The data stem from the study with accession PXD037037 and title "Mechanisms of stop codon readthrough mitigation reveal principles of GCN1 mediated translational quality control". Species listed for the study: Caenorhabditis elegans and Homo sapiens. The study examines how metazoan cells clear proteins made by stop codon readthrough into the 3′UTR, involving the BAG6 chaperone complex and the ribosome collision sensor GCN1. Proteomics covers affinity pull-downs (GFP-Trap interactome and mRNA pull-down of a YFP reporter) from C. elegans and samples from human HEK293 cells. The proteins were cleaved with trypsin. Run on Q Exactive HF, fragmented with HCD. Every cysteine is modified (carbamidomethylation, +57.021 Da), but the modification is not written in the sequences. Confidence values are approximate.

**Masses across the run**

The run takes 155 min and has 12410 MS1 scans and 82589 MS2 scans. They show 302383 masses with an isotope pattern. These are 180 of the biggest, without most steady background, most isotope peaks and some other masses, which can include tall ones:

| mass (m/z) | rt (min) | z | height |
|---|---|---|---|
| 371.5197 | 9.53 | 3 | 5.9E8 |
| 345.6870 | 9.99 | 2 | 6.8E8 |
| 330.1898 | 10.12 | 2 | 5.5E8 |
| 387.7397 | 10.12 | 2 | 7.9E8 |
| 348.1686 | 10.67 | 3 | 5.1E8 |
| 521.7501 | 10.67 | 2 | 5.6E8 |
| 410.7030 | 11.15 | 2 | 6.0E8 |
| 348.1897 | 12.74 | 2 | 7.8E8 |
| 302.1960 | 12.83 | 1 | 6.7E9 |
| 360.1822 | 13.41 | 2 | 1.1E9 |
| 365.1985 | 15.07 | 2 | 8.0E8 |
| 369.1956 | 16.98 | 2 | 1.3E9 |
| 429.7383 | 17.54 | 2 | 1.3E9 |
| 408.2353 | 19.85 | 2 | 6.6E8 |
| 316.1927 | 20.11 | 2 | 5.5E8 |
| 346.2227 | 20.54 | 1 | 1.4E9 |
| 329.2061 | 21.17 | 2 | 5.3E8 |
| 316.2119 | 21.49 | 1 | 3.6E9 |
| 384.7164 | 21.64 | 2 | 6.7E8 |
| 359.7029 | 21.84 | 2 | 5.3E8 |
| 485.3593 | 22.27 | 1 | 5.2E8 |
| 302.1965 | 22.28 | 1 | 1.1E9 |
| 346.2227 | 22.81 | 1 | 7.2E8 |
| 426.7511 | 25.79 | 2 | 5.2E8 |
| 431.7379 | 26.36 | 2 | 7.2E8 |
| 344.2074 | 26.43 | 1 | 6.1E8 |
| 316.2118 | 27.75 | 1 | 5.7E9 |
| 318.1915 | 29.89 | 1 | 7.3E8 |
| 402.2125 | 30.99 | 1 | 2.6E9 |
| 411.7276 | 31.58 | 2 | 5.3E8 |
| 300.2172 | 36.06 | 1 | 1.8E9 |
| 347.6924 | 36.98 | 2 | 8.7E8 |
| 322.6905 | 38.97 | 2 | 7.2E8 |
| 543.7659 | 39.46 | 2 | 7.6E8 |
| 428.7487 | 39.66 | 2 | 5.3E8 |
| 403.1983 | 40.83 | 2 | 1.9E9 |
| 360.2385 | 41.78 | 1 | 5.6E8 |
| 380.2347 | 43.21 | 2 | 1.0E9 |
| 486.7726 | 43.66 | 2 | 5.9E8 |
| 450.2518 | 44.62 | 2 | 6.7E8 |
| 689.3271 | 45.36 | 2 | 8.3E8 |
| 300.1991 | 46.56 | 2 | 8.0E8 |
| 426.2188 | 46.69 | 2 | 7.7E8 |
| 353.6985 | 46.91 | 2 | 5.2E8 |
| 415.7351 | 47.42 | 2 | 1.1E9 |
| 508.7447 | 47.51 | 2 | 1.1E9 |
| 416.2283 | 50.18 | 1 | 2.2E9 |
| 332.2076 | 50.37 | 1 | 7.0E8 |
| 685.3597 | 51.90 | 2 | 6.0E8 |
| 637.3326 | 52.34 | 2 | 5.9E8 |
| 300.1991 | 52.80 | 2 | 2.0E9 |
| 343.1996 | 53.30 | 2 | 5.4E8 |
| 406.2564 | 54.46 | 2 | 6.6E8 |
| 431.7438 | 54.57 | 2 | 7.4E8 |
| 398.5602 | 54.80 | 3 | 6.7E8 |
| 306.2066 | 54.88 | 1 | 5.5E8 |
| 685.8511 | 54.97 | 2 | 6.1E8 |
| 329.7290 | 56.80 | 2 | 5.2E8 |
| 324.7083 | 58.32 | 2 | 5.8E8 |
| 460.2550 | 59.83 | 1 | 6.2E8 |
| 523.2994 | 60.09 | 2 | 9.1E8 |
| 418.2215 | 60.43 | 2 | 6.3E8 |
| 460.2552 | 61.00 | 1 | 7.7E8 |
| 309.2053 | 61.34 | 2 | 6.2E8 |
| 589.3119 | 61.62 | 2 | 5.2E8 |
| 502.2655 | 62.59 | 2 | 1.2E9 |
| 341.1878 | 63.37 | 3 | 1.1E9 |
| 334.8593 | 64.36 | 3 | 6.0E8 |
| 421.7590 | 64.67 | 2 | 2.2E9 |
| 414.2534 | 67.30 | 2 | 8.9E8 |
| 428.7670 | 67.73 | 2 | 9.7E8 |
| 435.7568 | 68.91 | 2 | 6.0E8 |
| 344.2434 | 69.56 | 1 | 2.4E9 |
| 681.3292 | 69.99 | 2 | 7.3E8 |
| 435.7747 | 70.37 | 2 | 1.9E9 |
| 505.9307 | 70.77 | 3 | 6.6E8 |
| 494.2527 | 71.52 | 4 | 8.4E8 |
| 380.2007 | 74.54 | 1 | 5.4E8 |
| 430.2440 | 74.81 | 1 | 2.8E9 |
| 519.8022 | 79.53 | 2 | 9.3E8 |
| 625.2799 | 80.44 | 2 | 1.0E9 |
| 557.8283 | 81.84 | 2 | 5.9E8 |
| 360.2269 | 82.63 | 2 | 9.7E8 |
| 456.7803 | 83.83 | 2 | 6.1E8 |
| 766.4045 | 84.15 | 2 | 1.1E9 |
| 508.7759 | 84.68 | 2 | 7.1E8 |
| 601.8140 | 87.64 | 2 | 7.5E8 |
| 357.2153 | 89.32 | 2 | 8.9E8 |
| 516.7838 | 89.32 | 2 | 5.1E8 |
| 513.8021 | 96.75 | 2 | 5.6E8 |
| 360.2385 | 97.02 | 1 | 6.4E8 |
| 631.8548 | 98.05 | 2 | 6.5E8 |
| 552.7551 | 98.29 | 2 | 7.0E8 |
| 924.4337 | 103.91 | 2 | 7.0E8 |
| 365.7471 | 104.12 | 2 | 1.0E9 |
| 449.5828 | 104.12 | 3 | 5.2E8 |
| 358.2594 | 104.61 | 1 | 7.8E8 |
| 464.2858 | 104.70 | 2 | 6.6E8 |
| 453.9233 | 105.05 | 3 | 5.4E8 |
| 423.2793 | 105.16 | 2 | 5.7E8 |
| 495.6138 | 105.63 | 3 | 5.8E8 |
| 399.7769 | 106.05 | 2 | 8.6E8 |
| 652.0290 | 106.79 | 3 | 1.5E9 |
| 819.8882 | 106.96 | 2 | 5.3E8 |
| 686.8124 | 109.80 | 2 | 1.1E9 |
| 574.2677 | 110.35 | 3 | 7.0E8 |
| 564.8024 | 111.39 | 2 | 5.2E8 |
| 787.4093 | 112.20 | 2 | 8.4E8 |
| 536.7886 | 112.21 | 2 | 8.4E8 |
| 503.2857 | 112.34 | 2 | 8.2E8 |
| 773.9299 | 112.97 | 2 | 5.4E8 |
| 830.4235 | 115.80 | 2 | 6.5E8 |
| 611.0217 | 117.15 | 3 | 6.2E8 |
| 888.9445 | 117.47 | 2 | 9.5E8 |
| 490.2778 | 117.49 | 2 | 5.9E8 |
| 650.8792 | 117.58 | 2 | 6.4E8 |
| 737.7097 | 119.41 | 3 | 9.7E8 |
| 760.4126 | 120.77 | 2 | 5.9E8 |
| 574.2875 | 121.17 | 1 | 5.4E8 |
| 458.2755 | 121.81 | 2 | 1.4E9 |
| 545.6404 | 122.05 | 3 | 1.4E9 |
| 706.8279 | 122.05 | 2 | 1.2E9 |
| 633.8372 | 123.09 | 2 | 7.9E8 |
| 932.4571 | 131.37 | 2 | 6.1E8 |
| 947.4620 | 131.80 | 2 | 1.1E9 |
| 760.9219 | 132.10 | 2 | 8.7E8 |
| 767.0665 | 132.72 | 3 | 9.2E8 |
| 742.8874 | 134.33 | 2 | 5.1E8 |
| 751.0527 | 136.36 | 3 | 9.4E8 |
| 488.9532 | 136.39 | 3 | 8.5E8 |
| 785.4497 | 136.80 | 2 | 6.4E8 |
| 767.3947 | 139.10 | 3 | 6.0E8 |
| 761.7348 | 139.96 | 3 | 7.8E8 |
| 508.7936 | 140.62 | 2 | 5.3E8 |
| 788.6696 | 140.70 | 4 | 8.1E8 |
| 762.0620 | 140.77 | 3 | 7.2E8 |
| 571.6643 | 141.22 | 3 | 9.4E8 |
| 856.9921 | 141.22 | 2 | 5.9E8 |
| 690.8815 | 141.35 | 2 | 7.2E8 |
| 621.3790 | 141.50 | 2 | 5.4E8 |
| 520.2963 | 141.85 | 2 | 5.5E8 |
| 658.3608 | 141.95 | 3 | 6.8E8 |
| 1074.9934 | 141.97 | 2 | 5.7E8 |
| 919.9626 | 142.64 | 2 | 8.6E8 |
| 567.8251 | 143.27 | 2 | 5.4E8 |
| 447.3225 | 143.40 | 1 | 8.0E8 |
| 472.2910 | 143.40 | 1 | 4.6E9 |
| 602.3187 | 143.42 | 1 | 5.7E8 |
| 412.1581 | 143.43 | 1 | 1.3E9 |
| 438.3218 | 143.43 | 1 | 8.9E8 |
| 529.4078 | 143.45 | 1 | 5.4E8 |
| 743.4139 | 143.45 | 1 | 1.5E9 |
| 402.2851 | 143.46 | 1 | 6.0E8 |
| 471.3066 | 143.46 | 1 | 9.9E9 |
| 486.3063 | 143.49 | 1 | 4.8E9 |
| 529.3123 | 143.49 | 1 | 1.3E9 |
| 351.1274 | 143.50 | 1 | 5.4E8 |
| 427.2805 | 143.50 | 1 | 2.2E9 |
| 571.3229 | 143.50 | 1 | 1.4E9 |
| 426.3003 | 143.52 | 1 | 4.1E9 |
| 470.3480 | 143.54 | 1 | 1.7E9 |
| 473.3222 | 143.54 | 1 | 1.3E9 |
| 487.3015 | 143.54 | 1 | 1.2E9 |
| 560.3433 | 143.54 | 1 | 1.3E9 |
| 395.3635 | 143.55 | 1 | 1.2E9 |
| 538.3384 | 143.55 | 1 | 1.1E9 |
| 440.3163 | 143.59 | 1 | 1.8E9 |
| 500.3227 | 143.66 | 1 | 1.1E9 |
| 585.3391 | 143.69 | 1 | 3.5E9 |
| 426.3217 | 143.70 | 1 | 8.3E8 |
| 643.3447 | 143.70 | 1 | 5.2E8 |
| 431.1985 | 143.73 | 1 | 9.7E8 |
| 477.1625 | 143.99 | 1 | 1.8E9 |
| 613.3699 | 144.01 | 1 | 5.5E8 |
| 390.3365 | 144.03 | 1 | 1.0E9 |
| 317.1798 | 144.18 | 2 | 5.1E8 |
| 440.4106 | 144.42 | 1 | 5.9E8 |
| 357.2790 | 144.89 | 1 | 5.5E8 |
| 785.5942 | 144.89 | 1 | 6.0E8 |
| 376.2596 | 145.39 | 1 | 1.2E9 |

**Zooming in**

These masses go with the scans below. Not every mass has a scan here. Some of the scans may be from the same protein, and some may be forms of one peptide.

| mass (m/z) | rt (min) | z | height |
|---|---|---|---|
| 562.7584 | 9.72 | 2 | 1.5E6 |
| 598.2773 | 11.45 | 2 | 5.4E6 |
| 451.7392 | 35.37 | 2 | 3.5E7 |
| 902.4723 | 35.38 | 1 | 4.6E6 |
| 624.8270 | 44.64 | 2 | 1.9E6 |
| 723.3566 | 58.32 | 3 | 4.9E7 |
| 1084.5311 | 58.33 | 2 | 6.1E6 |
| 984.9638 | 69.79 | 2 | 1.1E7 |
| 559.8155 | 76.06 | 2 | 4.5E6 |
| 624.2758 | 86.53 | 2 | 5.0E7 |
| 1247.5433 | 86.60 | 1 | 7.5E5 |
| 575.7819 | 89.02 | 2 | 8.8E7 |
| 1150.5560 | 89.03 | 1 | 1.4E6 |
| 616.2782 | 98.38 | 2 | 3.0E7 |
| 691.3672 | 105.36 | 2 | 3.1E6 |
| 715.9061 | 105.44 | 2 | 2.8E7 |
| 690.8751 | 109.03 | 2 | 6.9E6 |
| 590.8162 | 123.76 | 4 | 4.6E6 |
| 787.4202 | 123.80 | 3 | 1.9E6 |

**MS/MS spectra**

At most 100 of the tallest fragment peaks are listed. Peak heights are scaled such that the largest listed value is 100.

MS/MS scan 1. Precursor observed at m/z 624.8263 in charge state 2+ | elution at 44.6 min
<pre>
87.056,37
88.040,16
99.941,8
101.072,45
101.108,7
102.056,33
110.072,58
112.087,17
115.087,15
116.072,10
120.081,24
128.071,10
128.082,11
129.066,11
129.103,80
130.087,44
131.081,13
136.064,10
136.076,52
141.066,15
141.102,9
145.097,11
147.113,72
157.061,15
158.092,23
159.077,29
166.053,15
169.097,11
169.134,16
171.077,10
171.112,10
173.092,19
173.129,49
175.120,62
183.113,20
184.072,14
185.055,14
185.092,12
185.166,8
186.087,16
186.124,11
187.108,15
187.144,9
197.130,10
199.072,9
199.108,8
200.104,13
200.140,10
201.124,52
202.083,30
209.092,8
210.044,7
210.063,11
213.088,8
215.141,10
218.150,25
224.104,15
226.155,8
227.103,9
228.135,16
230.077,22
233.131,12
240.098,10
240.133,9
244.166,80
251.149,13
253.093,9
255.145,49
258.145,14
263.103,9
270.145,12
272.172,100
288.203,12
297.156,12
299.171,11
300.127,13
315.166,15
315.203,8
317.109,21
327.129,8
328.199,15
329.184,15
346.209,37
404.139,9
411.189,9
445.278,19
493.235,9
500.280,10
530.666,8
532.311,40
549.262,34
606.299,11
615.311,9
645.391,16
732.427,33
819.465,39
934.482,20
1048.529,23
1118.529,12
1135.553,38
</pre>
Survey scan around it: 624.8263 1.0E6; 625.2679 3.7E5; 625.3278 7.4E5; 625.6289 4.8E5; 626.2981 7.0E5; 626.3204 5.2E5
Top candidate: ISNDSSLSVQAK - 0.99
From: SXP/RAL-2 family protein Ani s 5-like cation-binding domain-containing protein (srlf-1, Q17698)
Peak assignments:
  129.103 y(1)-H2O
  147.113 y(1)
  201.124 b(2)
  173.129 a(2)
  101.072 immonium Q
  130.087 y(1)-NH3
  532.311 y(5)
  819.465 y(8)
  1135.553 y(11)
  87.056 immonium N
  346.209 y(3)
  732.427 y(7)
  218.150 y(2)
  1048.529 y(10)
  317.109 internal SND
  934.482 y(9)
  183.113 b(2)-H2O
  445.278 y(4)
  88.040 immonium D
  645.391 y(6)
  315.166 b(3)
  329.184 y(3)-NH3
  328.199 y(3)-H2O
  1118.529 y(11)-NH3
  297.156 b(3)-H2O
  299.171 internal VQA
  200.140 y(2)-H2O
  404.139 internal SNDS
  101.108 immonium K

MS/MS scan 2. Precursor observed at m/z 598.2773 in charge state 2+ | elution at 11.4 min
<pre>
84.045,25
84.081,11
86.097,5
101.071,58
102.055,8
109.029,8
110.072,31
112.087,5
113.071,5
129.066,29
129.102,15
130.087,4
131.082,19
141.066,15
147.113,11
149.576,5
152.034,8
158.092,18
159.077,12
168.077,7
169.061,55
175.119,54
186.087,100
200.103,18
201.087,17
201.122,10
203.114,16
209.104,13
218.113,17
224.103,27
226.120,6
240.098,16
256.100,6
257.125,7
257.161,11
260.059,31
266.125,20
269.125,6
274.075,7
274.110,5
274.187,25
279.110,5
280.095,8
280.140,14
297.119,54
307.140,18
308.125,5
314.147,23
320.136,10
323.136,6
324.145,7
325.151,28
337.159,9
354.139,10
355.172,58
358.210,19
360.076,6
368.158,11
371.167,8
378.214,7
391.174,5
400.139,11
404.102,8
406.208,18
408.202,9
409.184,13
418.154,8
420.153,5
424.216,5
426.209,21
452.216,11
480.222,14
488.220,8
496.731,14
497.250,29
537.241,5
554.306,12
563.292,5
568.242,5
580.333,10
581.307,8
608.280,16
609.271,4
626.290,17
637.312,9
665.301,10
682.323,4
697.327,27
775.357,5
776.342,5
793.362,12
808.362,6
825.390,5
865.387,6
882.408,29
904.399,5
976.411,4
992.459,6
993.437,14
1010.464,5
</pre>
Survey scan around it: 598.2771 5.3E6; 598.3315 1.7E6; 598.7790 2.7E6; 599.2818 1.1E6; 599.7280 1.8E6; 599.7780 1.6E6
Top candidate: GQQGQAEAAHQA - 0.99
From: SXP/RAL-2 family protein Ani s 5-like cation-binding domain-containing protein (srlf-1, Q17698)
Peak assignments:
  186.087 b(2)
  355.172 y(3)
  101.071 immonium Q
  169.061 b(2)-NH3
  297.119 b(3)-NH3
  110.072 immonium H
  882.408 y(9)
  497.250 y(5)
  697.327 y(7)
  84.045 immonium E-H2O
  314.147 b(3)
  426.209 y(4)
  266.125 internal HQ
  158.092 a(2)
  200.103 y(2)-H2O
  218.113 y(2)
  201.087 y(2)-NH3
  626.290 y(6)
  608.280 y(6)-H2O
  280.140 internal AAH
  480.222 y(5)-NH3
  496.731 y(10)-H2O(2+)
  993.437 y(10)-NH3
  209.104 internal AH
  409.184 y(4)-NH3
  354.139 b(4)-NH3
  337.159 y(3)-H2O
  408.202 y(4)-H2O
  371.167 b(4)
  102.055 immonium E
  168.077 b(2)-H2O
  257.125 internal QQ
  808.362 y(8)-NH3
  992.459 y(10)-H2O
  865.387 y(9)-NH3
  825.390 y(8)
  1010.464 y(10)

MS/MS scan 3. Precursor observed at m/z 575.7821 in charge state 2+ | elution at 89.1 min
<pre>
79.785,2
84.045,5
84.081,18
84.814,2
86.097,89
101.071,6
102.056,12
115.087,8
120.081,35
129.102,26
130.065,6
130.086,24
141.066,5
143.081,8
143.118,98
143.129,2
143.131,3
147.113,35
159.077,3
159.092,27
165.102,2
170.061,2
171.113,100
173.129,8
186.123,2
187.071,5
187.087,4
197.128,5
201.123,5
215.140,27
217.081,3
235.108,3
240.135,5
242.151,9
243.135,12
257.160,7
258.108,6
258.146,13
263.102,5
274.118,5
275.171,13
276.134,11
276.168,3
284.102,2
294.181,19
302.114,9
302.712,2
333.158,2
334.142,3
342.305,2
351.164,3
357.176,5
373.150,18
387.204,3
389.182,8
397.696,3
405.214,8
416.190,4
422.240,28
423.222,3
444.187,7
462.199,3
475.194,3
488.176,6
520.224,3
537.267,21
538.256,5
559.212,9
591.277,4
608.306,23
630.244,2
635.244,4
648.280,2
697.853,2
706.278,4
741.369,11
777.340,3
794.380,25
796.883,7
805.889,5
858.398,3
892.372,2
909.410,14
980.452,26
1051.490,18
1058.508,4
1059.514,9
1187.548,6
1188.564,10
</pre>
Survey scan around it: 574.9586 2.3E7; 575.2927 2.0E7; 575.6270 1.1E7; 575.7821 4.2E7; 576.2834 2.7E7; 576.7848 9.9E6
Top candidate: VAADWADFQK - 0.99
From: SXP/RAL-2 family protein Ani s 5-like cation-binding domain-containing protein (srlf-1, Q17698)
Peak assignments:
  171.113 b(2)
  143.118 a(2)
  147.113 y(1)
  120.081 immonium F
  422.240 y(3)
  159.092 immonium W
  129.102 y(1)-H2O
  980.452 y(8)
  794.380 y(6)
  130.086 y(1)-NH3
  608.306 y(5)
  537.267 y(4)
  84.081 immonium K-NH3
  1051.490 y(9)
  373.150 internal ADW
  909.410 y(7)
  258.146 y(2)-NH3
  275.171 y(2)
  276.134 internal FQ
  302.114 internal DW
  242.151 b(3)
  115.087 internal AA-CO
  405.214 y(3)-NH3
  389.182 y(6)-NH3(2+)
  143.081 internal AA
  257.160 y(2)-H2O
  444.187 internal AADW
  258.108 internal AAD
  488.176 internal DWAD
  101.071 immonium Q
  187.071 internal AD
  274.118 internal DW-CO
  357.176 b(4)
  84.045 immonium Q-NH3
  263.102 internal DF
  591.277 y(5)-NH3
  462.199 internal ADFQ
  334.142 internal ADF
  159.077 internal AD-CO
  235.108 internal DF-CO
  397.696 y(6)(2+)

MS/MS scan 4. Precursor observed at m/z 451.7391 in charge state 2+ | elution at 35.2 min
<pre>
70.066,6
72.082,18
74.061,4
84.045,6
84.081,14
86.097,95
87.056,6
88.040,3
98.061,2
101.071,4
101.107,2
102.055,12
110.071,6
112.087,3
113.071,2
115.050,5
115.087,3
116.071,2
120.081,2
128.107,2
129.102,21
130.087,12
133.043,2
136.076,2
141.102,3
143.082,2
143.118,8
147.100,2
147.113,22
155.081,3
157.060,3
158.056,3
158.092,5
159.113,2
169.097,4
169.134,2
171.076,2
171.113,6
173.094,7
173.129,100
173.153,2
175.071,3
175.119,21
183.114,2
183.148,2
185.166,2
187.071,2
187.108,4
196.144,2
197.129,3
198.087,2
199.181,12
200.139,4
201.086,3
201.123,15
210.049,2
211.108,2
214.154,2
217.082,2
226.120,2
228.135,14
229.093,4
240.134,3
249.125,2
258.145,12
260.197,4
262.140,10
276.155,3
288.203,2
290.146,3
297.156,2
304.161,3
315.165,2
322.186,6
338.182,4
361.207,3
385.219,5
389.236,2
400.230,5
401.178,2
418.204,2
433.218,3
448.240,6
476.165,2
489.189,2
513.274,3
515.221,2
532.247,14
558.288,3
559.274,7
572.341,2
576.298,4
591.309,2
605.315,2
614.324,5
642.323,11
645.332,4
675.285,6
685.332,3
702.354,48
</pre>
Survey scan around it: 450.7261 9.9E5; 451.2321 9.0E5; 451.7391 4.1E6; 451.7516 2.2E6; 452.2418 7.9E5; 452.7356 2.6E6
Top candidate: SLGLNNER - 0.99
From: ET module (gfi-1, Q94246)
Peak assignments:
  173.129 a(2)
  86.097 immonium L/I
  702.354 y(6)
  175.119 y(1)
  201.123 b(2)
  532.247 y(4)
  228.135 internal LN
  102.055 immonium E
  258.145 b(3)
  143.118 internal LG-CO
  87.056 immonium N
  171.113 internal LG
  84.045 immonium E-H2O
  158.092 y(1)-NH3
  200.139 internal LN-CO
  645.332 y(5)
  229.093 internal NN
  112.087 immonium R-NH3
  304.161 y(2)
  685.332 y(6)-NH3
  240.134 b(3)-H2O
  401.178 y(3)-NH3
  418.204 y(3)
  183.114 b(2)-H2O
  515.221 y(4)-NH3

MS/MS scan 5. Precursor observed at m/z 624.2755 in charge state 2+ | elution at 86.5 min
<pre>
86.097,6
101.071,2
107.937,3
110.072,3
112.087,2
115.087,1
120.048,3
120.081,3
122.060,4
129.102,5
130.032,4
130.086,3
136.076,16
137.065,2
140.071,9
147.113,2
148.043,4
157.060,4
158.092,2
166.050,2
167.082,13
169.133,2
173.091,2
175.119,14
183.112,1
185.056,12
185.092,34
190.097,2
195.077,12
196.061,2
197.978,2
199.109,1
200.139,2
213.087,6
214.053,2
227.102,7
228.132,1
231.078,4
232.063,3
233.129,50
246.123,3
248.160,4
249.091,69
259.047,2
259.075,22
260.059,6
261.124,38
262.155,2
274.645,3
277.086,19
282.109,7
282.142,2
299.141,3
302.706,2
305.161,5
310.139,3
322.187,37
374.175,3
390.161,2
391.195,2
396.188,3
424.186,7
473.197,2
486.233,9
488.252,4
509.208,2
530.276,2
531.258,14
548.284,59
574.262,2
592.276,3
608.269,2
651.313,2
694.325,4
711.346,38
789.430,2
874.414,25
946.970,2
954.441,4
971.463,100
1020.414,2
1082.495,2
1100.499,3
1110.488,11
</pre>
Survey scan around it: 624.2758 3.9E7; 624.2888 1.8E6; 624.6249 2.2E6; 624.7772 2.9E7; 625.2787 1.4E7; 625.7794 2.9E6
Top candidate: M(+15.99)EPYYPEFR - 0.99
From: ET module (gfi-1, Q94246)
Peak assignments:
  971.463 y(7)
  249.091 a(2)
  548.284 y(4)
  233.129 internal PY-CO
  261.124 internal PY
  711.346 y(5)
  322.187 y(2)
  874.414 y(6)
  259.075 b(2)-H2O
  277.086 b(2)
  136.076 immonium Y
  175.119 y(1)
  531.258 y(4)-NH3
  486.233 y(7)(2+)
  424.186 internal PYY
  227.102 internal EP
  213.087 b(2)-CH4SO
  305.161 y(2)-NH3
  954.441 y(7)-NH3
  694.325 y(5)-NH3
  1100.499 y(8)
  274.645 y(4)(2+)
  592.276 precursor-CH4SO(2+)
  120.048 a(1)
  120.081 immonium F
  310.139 b(3)-CH4SO
  1082.495 y(8)-H2O
  158.092 y(1)-NH3
  112.087 immonium R-NH3
  530.276 y(4)-H2O
  199.109 internal EP-CO

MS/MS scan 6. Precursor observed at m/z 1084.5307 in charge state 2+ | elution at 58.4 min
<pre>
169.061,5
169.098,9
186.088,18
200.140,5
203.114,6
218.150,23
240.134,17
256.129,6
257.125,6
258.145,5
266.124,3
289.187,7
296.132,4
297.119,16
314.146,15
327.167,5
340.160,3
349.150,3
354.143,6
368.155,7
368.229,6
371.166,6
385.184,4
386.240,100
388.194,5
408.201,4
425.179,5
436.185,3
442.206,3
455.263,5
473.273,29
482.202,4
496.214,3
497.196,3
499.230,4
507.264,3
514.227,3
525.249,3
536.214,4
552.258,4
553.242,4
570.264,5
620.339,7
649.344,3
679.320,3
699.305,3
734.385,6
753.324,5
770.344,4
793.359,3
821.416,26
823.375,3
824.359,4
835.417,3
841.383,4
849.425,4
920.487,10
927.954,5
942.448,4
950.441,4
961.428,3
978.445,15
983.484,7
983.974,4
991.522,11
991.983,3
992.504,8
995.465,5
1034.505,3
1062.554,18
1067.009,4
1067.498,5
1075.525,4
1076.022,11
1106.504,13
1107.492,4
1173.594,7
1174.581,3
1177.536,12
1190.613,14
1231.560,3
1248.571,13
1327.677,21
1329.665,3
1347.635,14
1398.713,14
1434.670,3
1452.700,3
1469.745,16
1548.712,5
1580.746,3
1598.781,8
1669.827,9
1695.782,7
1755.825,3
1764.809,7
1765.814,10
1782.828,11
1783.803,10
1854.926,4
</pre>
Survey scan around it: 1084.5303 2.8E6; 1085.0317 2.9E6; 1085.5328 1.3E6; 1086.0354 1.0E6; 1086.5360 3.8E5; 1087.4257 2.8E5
Compared with scan 2, the neutral mass is about 972.51 Da heavier. Recurring here: scan 2's b(2), b(3) and b(4). Shifted by that mass: scan 2's y(2) to 1190.613 (y(12) here), y(3) to 1327.677 (y(13) here), y(4) to 1398.713 (y(14) here), y(5) to 1469.745 (y(15) here), y(6) to 1598.781 (y(16) here).
Top candidate: GQQGQAEAAHQAAVSNFSPAAK - 0.99
From: SXP/RAL-2 family protein Ani s 5-like cation-binding domain-containing protein (srlf-1, Q17698)
Peak assignments:
  386.240 y(4)
  473.273 y(5)
  821.416 y(8)
  218.150 y(2)
  1327.677 y(13)
  186.088 b(2)
  1062.554 y(11)
  240.134 internal PAA
  1469.745 y(15)
  297.119 b(3)-NH3
  314.146 b(3)
  978.445 b(10)
  1190.613 y(12)
  1398.713 y(14)
  1347.635 b(14)
  1248.571 b(13)
  1106.504 b(11)
  1177.536 b(12)
  991.522 y(10)
  1076.022 precursor-NH3(2+)
  1782.828 b(18)
  920.487 y(9)
  1765.814 b(18)-H2O isotope
  169.098 internal PA
  1669.827 y(17)
  1598.781 y(16)
  620.339 y(6)
  289.187 y(3)
  1173.594 y(12)-NH3
  1695.782 b(17)
  1764.809 b(18)-H2O
  983.484 y(20)-NH3(2+)
  256.129 internal SPA
  368.229 y(4)-H2O
  371.166 b(4)
  257.125 internal QQ
  354.143 b(4)-NH3
  734.385 y(7)
  169.061 b(2)-NH3
  258.145 internal AVS
  1548.712 b(16)
  927.954 y(19)(2+)
  200.140 y(2)-H2O
  455.263 y(5)-H2O
  327.167 internal SPAA
  570.264 b(6)
  753.324 b(8)-NH3
  482.202 b(5)-NH3
  950.441 a(10)
  553.242 b(6)-NH3
  770.344 b(8)
  841.383 b(9)
  824.359 b(9)-NH3
  296.132 b(3)-H2O
  1854.926 y(19)
  1075.525 precursor-H2O(2+)
  408.201 internal AAHQ
  385.184 internal QGQA
  499.230 b(5)
  552.258 b(6)-H2O
  1434.670 b(15)
  266.124 internal HQ
  699.305 b(7)
  823.375 b(9)-H2O
  835.417 y(17)(2+)
  991.983 y(20)(2+)
  442.206 internal QQGQ
  349.150 internal SNF
  436.185 internal SNFS
  1231.560 b(13)-NH3

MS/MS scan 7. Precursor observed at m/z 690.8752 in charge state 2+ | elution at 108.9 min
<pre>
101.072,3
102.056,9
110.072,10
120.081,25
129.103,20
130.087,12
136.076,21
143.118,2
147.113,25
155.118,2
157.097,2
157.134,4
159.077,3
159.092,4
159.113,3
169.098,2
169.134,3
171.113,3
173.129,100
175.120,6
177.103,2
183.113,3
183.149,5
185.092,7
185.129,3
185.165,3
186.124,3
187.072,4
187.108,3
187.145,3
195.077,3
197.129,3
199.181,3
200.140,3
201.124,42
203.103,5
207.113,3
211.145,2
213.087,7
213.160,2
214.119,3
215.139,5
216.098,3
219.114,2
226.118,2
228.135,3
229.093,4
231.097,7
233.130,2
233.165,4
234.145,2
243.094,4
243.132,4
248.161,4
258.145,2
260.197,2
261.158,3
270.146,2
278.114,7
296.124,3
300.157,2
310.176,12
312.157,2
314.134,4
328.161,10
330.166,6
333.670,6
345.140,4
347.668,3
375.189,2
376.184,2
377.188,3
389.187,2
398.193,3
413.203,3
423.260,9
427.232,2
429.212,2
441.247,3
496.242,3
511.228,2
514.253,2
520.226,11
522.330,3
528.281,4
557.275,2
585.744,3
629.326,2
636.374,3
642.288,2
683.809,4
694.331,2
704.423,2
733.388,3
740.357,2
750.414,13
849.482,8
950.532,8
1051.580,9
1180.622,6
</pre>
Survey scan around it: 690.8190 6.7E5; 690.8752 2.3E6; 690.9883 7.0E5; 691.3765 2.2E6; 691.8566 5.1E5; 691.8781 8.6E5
Top candidate: SLETTVNNVLYK - 0.99
From: ET module (gfi-1, Q94246)
Peak assignments:
  173.129 a(2)
  201.124 b(2)
  147.113 y(1)
  136.076 immonium Y
  129.103 y(1)-H2O
  750.414 y(6)
  130.087 y(1)-NH3
  310.176 y(2)
  328.161 internal VNN
  423.260 y(3)
  1051.580 y(9)
  102.056 immonium E
  849.482 y(7)
  950.532 y(8)
  185.092 internal TT-H2O
  213.087 internal ET-H2O
  231.097 internal ET
  330.166 b(3)
  1180.622 y(10)
  215.139 internal LE-CO
  203.103 internal TT
  229.093 internal NN
  243.132 internal LE
  183.113 b(2)-H2O
  636.374 y(5)
  413.203 b(4)-H2O
  186.124 internal VN-CO
  522.330 y(4)
  441.247 internal NNVL
  214.119 internal VN
  185.165 internal VL-CO
  733.388 y(6)-NH3
  213.160 internal VL
  427.232 internal VNNV
  429.212 internal TVNN
  312.157 b(3)-H2O
  514.253 b(5)-H2O

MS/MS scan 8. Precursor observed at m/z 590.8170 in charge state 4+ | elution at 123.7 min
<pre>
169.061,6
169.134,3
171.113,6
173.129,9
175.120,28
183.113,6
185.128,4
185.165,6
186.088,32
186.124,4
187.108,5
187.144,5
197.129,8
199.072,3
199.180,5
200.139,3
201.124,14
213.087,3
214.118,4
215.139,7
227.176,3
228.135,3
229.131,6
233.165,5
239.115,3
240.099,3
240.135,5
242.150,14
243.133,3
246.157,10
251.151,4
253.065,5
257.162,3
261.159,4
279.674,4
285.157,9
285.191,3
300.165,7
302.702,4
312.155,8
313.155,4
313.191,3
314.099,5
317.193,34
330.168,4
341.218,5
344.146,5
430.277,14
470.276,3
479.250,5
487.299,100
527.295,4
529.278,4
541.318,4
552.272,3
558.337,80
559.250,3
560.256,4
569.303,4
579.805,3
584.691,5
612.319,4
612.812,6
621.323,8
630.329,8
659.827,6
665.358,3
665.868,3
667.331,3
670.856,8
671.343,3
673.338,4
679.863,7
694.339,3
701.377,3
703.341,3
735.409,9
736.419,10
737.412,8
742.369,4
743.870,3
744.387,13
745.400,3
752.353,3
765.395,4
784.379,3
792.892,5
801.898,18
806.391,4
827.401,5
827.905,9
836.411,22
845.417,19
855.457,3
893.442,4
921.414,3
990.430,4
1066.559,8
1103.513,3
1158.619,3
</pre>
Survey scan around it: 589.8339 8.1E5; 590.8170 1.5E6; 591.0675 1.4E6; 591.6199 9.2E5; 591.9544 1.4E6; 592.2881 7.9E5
Top candidate: ANVGNLLHTHTTVEDSLAGLAAR - 0.99
From: Uncharacterized protein ZK1236.5 (ZK1236.5, P34621)
Peak assignments:
  487.299 y(5)
  558.337 y(6)
  317.193 y(3)
  186.088 b(2)
  175.120 y(1)
  836.411 b(16)-H2O(2+)
  845.417 b(16)(2+)
  801.898 b(15)(2+)
  430.277 y(4)
  201.124 internal TV
  242.150 internal LAG
  744.387 b(14)(2+)
  246.157 y(2)
  173.129 internal TV-CO
  285.157 b(3)
  621.323 b(12)-H2O(2+)
  630.329 b(12)(2+)
  670.856 b(13)-H2O(2+)
  312.155 internal TVE-H2O
  679.863 b(13)(2+)
  300.165 y(3)-NH3
  169.061 b(2)-NH3
  171.113 internal GL
  183.113 internal TV-H2O
  229.131 y(2)-NH3
  792.892 b(15)-H2O(2+)
  341.218 internal NLL
  344.146 internal VED
  199.180 internal LL-CO
  529.278 b(10)(2+)
  541.318 y(6)-NH3
  185.128 internal LA
  214.118 internal NV
  186.124 internal NV-CO
  330.168 internal TVE
  279.674 y(6)(2+)
  893.442 b(17)-NH3(2+)
  251.151 internal LH
  569.303 b(6)
  552.272 b(6)-NH3
  239.115 internal HT
  671.343 b(13)-NH3(2+)
  665.358 b(7)-NH3
  470.276 y(5)-NH3
  257.162 a(3)
  579.805 b(11)(2+)
  227.176 internal LL
  228.135 internal NL
  1158.619 b(11)
  200.139 internal NL-CO

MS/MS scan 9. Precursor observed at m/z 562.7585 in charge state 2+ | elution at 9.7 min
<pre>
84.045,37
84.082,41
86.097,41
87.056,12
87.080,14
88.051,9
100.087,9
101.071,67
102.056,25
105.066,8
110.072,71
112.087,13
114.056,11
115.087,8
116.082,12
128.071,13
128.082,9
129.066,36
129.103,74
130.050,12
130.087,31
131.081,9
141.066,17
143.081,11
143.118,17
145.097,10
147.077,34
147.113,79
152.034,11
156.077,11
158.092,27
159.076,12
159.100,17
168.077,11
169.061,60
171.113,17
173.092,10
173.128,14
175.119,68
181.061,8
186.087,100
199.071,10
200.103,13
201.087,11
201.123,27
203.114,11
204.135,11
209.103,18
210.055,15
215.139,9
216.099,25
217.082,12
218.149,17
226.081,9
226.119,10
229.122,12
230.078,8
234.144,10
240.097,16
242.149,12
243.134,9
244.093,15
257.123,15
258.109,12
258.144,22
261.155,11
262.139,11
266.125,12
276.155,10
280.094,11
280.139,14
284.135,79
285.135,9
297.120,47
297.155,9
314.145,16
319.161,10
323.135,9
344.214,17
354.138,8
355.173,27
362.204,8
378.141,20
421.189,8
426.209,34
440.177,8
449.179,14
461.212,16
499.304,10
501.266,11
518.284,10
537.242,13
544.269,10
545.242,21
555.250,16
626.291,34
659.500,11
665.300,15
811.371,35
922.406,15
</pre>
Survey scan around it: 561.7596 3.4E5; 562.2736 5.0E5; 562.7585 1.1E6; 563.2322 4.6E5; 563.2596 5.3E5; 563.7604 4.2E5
Compared with scan 2, this peptide measures about 71.04 Da lighter. Shared peaks include scan 2's b(2) and b(3). Moved by the same mass: that scan's y(2) to 147.077 (y(1) here), y(3) to 284.135 (y(2) here), y(4) to 355.173 (y(3) here), y(5) to 426.209 (y(4) here), y(6) to 555.250 (y(5) here).
Top candidate: GQQGQAEAAHQ - 0.99
From: SXP/RAL-2 family protein Ani s 5-like cation-binding domain-containing protein (srlf-1, Q17698)
Peak assignments:
  186.087 b(2)
  284.135 y(2)
  110.072 immonium H
  101.071 immonium Q
  169.061 b(2)-NH3
  297.120 b(3)-NH3
  84.045 immonium E-H2O
  129.066 y(1)-H2O
  811.371 y(8)
  626.291 y(6)
  426.209 y(4)
  147.077 y(1)
  158.092 a(2)
  355.173 y(3)
  102.056 immonium E
  314.145 b(3)
  461.212 y(9)-H2O(2+)
  555.250 y(5)
  922.406 y(9)-NH3
  257.123 internal GQA
  280.139 internal AAH
  537.242 y(5)-H2O
  130.050 y(1)-NH3
  266.125 y(2)-H2O
  168.077 b(2)-H2O
  354.138 b(4)-NH3

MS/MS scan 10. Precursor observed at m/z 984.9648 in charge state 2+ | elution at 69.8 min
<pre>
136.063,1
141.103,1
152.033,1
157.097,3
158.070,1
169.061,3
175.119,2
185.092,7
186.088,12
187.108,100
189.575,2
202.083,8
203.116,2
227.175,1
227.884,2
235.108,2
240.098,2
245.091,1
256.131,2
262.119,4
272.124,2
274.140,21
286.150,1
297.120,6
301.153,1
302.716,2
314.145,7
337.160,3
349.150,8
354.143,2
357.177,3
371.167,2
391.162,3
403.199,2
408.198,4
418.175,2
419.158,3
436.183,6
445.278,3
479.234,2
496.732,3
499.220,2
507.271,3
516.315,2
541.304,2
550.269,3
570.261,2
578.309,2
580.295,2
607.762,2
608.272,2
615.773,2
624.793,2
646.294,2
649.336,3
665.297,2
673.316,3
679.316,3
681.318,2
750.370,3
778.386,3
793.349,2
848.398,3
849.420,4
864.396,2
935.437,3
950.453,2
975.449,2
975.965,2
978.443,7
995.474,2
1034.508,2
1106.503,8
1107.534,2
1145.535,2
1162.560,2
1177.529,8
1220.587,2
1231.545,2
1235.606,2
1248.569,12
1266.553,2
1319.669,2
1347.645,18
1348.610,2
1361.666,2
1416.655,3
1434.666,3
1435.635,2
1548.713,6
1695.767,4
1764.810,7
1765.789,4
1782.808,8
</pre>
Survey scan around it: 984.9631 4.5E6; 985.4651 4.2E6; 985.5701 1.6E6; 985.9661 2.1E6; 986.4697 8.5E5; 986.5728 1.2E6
Relative to scan 6, the neutral mass is about 199.13 Da lighter. Recurring here: that scan's b(11), b(12), b(13), b(14), b(15), b(16), b(17) and b(18). Shifted by that mass: scan 6's y(4) to 187.108 (y(2) here), y(5) to 274.140 (y(3) here).
Top candidate: GQQGQAEAAHQAAVSNFSPA - 0.99
From: SXP/RAL-2 family protein Ani s 5-like cation-binding domain-containing protein (srlf-1, Q17698)
Peak assignments:
  187.108 y(2)
  274.140 y(3)
  1347.645 b(14)
  186.088 b(2)
  1248.569 b(13)
  349.150 internal SNF
  1782.808 b(18)
  202.083 internal SN
  1177.529 b(12)
  1106.503 b(11)
  185.092 internal SP
  978.443 b(10)
  1764.810 b(18)-H2O
  314.145 b(3)
  297.120 b(3)-NH3
  436.183 internal SNFS
  1548.713 b(16)
  1695.767 b(17)
  408.198 internal AAHQ
  1765.789 b(18)-NH3
  262.119 internal NF
  1416.655 b(15)-H2O
  157.097 internal SP-CO
  848.398 b(17)(2+)
  1434.666 b(15)
  337.160 internal AHQ
  169.061 b(2)-NH3
  235.108 internal FS
  570.261 b(6)
  403.199 y(4)-H2O
  371.167 b(4)
  272.124 internal AEA
  256.131 y(3)-H2O
  1231.545 b(13)-NH3
  624.793 b(13)(2+)
  354.143 b(4)-NH3
  975.965 precursor-H2O(2+)
  615.773 b(13)-H2O(2+)
  499.220 b(5)
  301.153 internal VSN
  286.150 a(3)

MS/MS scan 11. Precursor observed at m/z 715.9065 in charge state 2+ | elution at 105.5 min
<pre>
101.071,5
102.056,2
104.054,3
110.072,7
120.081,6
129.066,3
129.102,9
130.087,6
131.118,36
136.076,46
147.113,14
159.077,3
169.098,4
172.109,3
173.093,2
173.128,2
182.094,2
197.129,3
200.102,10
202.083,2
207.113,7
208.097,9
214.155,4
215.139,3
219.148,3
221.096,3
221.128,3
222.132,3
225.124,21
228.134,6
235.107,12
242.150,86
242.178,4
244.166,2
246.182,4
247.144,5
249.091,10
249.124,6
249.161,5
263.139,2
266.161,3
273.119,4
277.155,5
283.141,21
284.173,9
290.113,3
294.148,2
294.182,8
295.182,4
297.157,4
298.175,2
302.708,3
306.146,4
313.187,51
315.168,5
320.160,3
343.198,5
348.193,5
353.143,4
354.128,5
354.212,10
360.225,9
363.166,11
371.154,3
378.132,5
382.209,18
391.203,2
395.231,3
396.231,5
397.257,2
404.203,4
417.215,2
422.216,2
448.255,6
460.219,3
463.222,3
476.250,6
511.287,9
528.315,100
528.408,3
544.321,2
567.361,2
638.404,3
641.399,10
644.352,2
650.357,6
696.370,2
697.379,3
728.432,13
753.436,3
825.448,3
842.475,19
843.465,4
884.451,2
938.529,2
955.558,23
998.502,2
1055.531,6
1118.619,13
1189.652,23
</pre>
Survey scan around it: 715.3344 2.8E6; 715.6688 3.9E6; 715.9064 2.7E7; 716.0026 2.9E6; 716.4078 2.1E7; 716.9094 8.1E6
Top candidate: IQAYLNSLPANVK - 0.99
From: SXP/RAL-2 family protein Ani s 5-like cation-binding domain-containing protein (srlf-1, Q17698)
Peak assignments:
  528.315 y(5)
  242.150 b(2)
  313.187 b(3)
  136.076 immonium Y
  1189.652 y(11)
  955.558 y(9)
  225.124 b(2)-NH3
  283.141 internal PAN
  842.475 y(8)
  382.209 internal PANV
  147.113 y(1)
  728.432 y(7)
  1118.619 y(10)
  235.107 internal AY
  363.166 internal QAY
  200.102 internal QA
  641.399 y(6)
  129.102 y(1)-H2O
  360.225 y(3)
  511.287 y(5)-NH3
  207.113 internal AY-CO
  130.087 y(1)-NH3
  448.255 a(4)
  228.134 internal LN
  476.250 b(4)
  650.357 y(12)-H2O(2+)
  249.161 internal YL-CO
  348.193 internal AYL
  315.168 internal LNS
  343.198 y(3)-NH3
  277.155 internal YL
  101.071 immonium Q
  246.182 y(2)
  214.155 a(2)
  169.098 internal PA
  297.157 internal LNS-H2O
  172.109 internal QA-CO
  825.448 y(8)-NH3
  202.083 internal NS
  938.529 y(9)-NH3
  298.175 internal SLP

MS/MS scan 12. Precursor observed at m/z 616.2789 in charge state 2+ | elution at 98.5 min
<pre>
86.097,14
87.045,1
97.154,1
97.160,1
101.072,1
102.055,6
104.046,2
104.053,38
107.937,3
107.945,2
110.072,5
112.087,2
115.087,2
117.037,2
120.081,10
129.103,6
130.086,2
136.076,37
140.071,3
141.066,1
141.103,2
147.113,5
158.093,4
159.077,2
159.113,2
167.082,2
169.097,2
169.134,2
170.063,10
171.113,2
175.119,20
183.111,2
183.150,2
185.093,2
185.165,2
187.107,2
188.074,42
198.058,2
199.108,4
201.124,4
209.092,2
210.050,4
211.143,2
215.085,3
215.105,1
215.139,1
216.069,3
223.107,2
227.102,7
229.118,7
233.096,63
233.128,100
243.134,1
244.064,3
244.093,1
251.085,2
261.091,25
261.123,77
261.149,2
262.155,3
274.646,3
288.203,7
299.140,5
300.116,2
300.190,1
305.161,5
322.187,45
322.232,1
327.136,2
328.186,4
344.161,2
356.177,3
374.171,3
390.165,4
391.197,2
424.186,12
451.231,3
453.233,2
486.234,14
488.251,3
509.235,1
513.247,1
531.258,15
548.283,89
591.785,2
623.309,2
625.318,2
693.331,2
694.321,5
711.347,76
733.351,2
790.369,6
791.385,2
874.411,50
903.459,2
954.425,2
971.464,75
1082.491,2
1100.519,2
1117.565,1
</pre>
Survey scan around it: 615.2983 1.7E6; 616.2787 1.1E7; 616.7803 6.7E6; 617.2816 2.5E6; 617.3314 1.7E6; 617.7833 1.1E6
Compared with scan 5, the neutral mass is about 15.99 Da lighter. Shared peaks include scan 5's y(1), y(2), y(4), y(4)(2+), y(5), y(6), y(7) and y(7)(2+). Shifted by that mass: that scan's b(2) to 261.091.
Top candidate: MEPYYPEFR - 0.99
From: ET module (gfi-1, Q94246)
Peak assignments:
  233.128 internal PY-CO
  548.283 y(4)
  261.123 internal PY
  711.347 y(5)
  971.464 y(7)
  233.096 a(2)
  874.411 y(6)
  322.187 y(2)
  104.053 immonium M
  136.076 immonium Y
  261.091 b(2)
  175.119 y(1)
  531.258 y(4)-NH3
  486.234 y(7)(2+)
  424.186 internal PYY
  120.081 immonium F
  227.102 internal EP
  102.055 immonium E
  694.321 y(5)-NH3
  305.161 y(2)-NH3
  299.140 internal YY-CO
  199.108 internal EP-CO
  390.165 internal EPY
  158.093 y(1)-NH3
  374.171 internal PEF
  274.646 y(4)(2+)
  356.177 y(5)(2+)
  451.231 y(3)
  693.331 y(5)-H2O
  1082.491 y(8)-H2O
  112.087 immonium R-NH3
  209.092 internal EP-H2O
  327.136 internal YY

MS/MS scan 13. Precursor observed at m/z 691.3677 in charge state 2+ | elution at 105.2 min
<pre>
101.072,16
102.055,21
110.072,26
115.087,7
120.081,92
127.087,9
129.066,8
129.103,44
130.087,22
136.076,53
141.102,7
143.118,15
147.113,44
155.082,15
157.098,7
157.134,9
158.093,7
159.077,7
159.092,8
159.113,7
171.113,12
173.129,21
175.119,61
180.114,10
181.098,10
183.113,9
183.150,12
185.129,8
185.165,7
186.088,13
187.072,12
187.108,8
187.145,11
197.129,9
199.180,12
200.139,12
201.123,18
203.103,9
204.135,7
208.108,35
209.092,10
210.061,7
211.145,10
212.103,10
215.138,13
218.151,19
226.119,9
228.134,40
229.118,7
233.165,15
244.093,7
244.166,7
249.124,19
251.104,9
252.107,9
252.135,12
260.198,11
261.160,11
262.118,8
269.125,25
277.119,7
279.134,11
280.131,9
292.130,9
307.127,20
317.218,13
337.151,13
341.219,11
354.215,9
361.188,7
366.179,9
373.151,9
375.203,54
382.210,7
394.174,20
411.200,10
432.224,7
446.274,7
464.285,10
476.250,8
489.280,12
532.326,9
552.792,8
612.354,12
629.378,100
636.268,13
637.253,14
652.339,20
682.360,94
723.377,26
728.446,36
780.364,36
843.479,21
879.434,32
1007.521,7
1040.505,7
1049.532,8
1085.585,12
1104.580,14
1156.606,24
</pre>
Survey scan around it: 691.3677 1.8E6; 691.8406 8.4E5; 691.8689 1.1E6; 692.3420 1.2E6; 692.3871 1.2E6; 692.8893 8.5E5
Top candidate: QPAGGQDVPPFLR - 0.99
From: SXP/RAL-2 family protein Ani s 5-like cation-binding domain-containing protein (srlf-1, Q17698)
Peak assignments:
  629.378 y(5)
  682.360 precursor-H2O(2+)
  120.081 immonium F
  175.119 y(1)
  728.446 y(6)
  208.108 b(2)-H2O
  1156.606 y(11)
  843.479 y(7)
  394.174 b(5)-NH3
  101.072 a(1)
  637.253 b(7)-NH3
  337.151 b(4)-NH3
  186.088 internal AGG
  612.354 y(5)-NH3
  1085.585 y(10)
  209.092 b(2)-NH3
  411.200 b(5)
  280.131 b(3)-NH3
  532.326 y(4)
  226.119 b(2)
  158.093 y(1)-NH3

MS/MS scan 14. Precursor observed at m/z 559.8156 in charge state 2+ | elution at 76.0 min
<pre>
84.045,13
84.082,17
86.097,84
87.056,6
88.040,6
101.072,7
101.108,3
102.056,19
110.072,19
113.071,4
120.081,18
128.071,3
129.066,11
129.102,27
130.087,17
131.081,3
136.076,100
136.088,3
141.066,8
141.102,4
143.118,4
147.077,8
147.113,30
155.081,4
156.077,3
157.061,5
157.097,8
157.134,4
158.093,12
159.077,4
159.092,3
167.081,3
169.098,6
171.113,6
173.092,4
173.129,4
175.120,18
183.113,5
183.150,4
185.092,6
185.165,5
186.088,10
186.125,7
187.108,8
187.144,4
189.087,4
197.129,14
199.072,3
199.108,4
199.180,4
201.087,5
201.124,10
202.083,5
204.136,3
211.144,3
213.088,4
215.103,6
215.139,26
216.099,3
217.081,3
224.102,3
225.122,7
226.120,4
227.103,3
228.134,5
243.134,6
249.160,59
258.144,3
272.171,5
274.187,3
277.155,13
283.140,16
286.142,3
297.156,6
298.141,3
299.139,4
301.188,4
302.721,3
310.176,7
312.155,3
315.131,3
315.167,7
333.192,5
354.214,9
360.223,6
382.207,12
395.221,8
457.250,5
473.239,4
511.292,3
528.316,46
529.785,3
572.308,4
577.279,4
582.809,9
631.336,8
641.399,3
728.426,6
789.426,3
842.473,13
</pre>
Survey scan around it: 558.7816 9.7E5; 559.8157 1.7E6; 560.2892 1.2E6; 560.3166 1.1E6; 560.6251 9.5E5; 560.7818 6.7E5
Against scan 11, this peptide measures about 312.18 Da lighter. Recurring here: scan 11's y(1), y(3), y(5), y(6), y(7) and y(8).
Top candidate: YLNSLPANVK - 0.99
From: SXP/RAL-2 family protein Ani s 5-like cation-binding domain-containing protein (srlf-1, Q17698)
Peak assignments:
  136.076 immonium Y
  86.097 immonium L/I
  249.160 a(2)
  528.316 y(5)
  147.113 y(1)
  129.102 y(1)-H2O
  130.087 y(1)-NH3
  84.082 immonium K-NH3
  283.140 internal PAN
  842.473 y(8)
  277.155 b(2)
  382.207 internal PANV
  315.167 internal LNS
  87.056 immonium N
  360.223 y(3)
  297.156 internal LNS-H2O
  728.426 y(7)
  641.399 y(6)
  511.292 y(5)-NH3
  101.108 immonium K

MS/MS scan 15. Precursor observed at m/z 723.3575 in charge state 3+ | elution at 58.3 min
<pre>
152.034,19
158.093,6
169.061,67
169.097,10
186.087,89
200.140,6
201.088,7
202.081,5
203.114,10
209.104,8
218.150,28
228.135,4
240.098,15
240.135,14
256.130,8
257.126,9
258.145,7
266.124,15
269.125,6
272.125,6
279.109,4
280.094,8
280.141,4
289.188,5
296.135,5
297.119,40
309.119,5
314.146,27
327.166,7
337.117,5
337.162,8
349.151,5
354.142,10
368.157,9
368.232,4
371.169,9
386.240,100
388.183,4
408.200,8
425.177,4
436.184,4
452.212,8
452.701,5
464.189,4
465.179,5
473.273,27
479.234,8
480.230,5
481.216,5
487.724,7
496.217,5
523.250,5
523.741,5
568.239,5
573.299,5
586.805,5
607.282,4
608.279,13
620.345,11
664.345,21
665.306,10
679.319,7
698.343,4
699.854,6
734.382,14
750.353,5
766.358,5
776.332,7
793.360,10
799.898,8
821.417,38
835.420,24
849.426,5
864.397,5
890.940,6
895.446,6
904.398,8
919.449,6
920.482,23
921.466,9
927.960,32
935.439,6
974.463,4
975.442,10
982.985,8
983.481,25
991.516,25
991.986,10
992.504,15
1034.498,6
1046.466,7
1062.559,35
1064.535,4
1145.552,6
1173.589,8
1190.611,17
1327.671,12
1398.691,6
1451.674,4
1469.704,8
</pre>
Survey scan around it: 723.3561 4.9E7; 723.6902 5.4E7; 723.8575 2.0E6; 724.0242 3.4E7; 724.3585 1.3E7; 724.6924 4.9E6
Same neutral mass as scan 6, in a different charge state and at about the same time. Recurring here: that scan's y(9), y(10), y(11), y(12), y(13), y(17)(2+), y(19)(2+) and y(20)(2+).
Top candidate: GQQGQAEAAHQAAVSNFSPAAK - 0.99
From: SXP/RAL-2 family protein Ani s 5-like cation-binding domain-containing protein (srlf-1, Q17698)
Peak assignments:
  386.240 y(4)
  186.087 b(2)
  169.061 b(2)-NH3
  297.119 b(3)-NH3
  821.417 y(8)
  1062.559 y(11)
  927.960 y(19)(2+)
  218.150 y(2)
  473.273 y(5)
  314.146 b(3)
  983.481 y(20)-NH3(2+)
  991.516 y(10)
  835.420 y(17)(2+)
  920.482 y(9)
  664.345 y(13)(2+)
  1190.611 y(12)
  266.124 internal HQ
  734.382 y(7)
  240.135 internal PAA
  1327.671 y(13)
  620.345 y(6)
  169.097 internal PA
  991.986 y(20)(2+)
  354.142 b(4)-NH3
  371.169 b(4)
  257.126 internal QQ
  408.200 internal AAHQ
  209.104 internal AH
  1173.589 y(12)-NH3
  799.898 y(16)(2+)
  337.162 internal AHQ
  256.130 internal SPA
  982.985 y(20)-H2O(2+)
  201.088 internal AE
  327.166 internal SPAA
  258.145 internal AVS
  919.449 y(19)-NH3(2+)
  200.140 y(2)-H2O
  158.093 a(2)
  272.125 internal AEA
  890.940 y(18)-NH3(2+)
  699.854 y(14)(2+)
  766.358 b(16)-NH3(2+)
  481.216 b(5)-H2O
  289.188 y(3)
  349.151 internal SNF
  202.081 internal SN
  296.135 b(3)-H2O
  586.805 y(12)-H2O(2+)
  228.135 y(5)-H2O(2+)
  368.232 y(4)-H2O
  436.184 internal SNFS
  280.141 internal AAH

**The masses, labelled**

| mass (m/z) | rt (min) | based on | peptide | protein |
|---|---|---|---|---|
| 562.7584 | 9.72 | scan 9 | GQQGQAEAAHQ | srlf-1 |
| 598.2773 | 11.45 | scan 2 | GQQGQAEAAHQA | srlf-1 |
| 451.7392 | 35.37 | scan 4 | SLGLNNER | gfi-1 |
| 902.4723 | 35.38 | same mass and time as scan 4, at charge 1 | SLGLNNER | gfi-1 |
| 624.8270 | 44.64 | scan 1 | ISNDSSLSVQAK | srlf-1 |
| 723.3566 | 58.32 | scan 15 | GQQGQAEAAHQAAVSNFSPAAK | srlf-1 |
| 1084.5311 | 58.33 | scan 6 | GQQGQAEAAHQAAVSNFSPAAK | srlf-1 |
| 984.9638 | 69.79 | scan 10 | GQQGQAEAAHQAAVSNFSPA | srlf-1 |
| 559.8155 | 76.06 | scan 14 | YLNSLPANVK | srlf-1 |
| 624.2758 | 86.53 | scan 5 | M(+15.99)EPYYPEFR | gfi-1 |
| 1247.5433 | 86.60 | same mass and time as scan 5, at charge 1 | M(+15.99)EPYYPEFR | gfi-1 |
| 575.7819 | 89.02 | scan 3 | VAADWADFQK | srlf-1 |
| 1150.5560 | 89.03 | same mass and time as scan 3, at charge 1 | VAADWADFQK | srlf-1 |
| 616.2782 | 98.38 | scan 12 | MEPYYPEFR | gfi-1 |
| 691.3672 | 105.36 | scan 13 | QPAGGQDVPPFLR | srlf-1 |
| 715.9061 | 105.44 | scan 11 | IQAYLNSLPANVK | srlf-1 |
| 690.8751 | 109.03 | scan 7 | SLETTVNNVLYK | gfi-1 |
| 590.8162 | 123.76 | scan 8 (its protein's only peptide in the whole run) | ANVGNLLHTHTTVEDSLAGLAAR | ZK1236.5 (rests on one peptide) |
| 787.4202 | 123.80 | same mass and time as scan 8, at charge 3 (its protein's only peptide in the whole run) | ANVGNLLHTHTTVEDSLAGLAAR | ZK1236.5 (rests on one peptide) |

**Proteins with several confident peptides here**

- Scans 1, 2, 3, 6, 9, 10, 11, 13, 14 and 15: 9 peptides of SXP/RAL-2 family protein Ani s 5-like cation-binding domain-containing protein (srlf-1, Q17698). These scans cover residues 20-32, 72-81, 85-106, 115-126 and 130-142 of its 151 residues.
- Scans 4, 5, 7 and 12: 3 peptides of ET module (gfi-1, Q94246). These scans cover residues 1162-1170, 1897-1908 and 1920-1927 of its 2153 residues.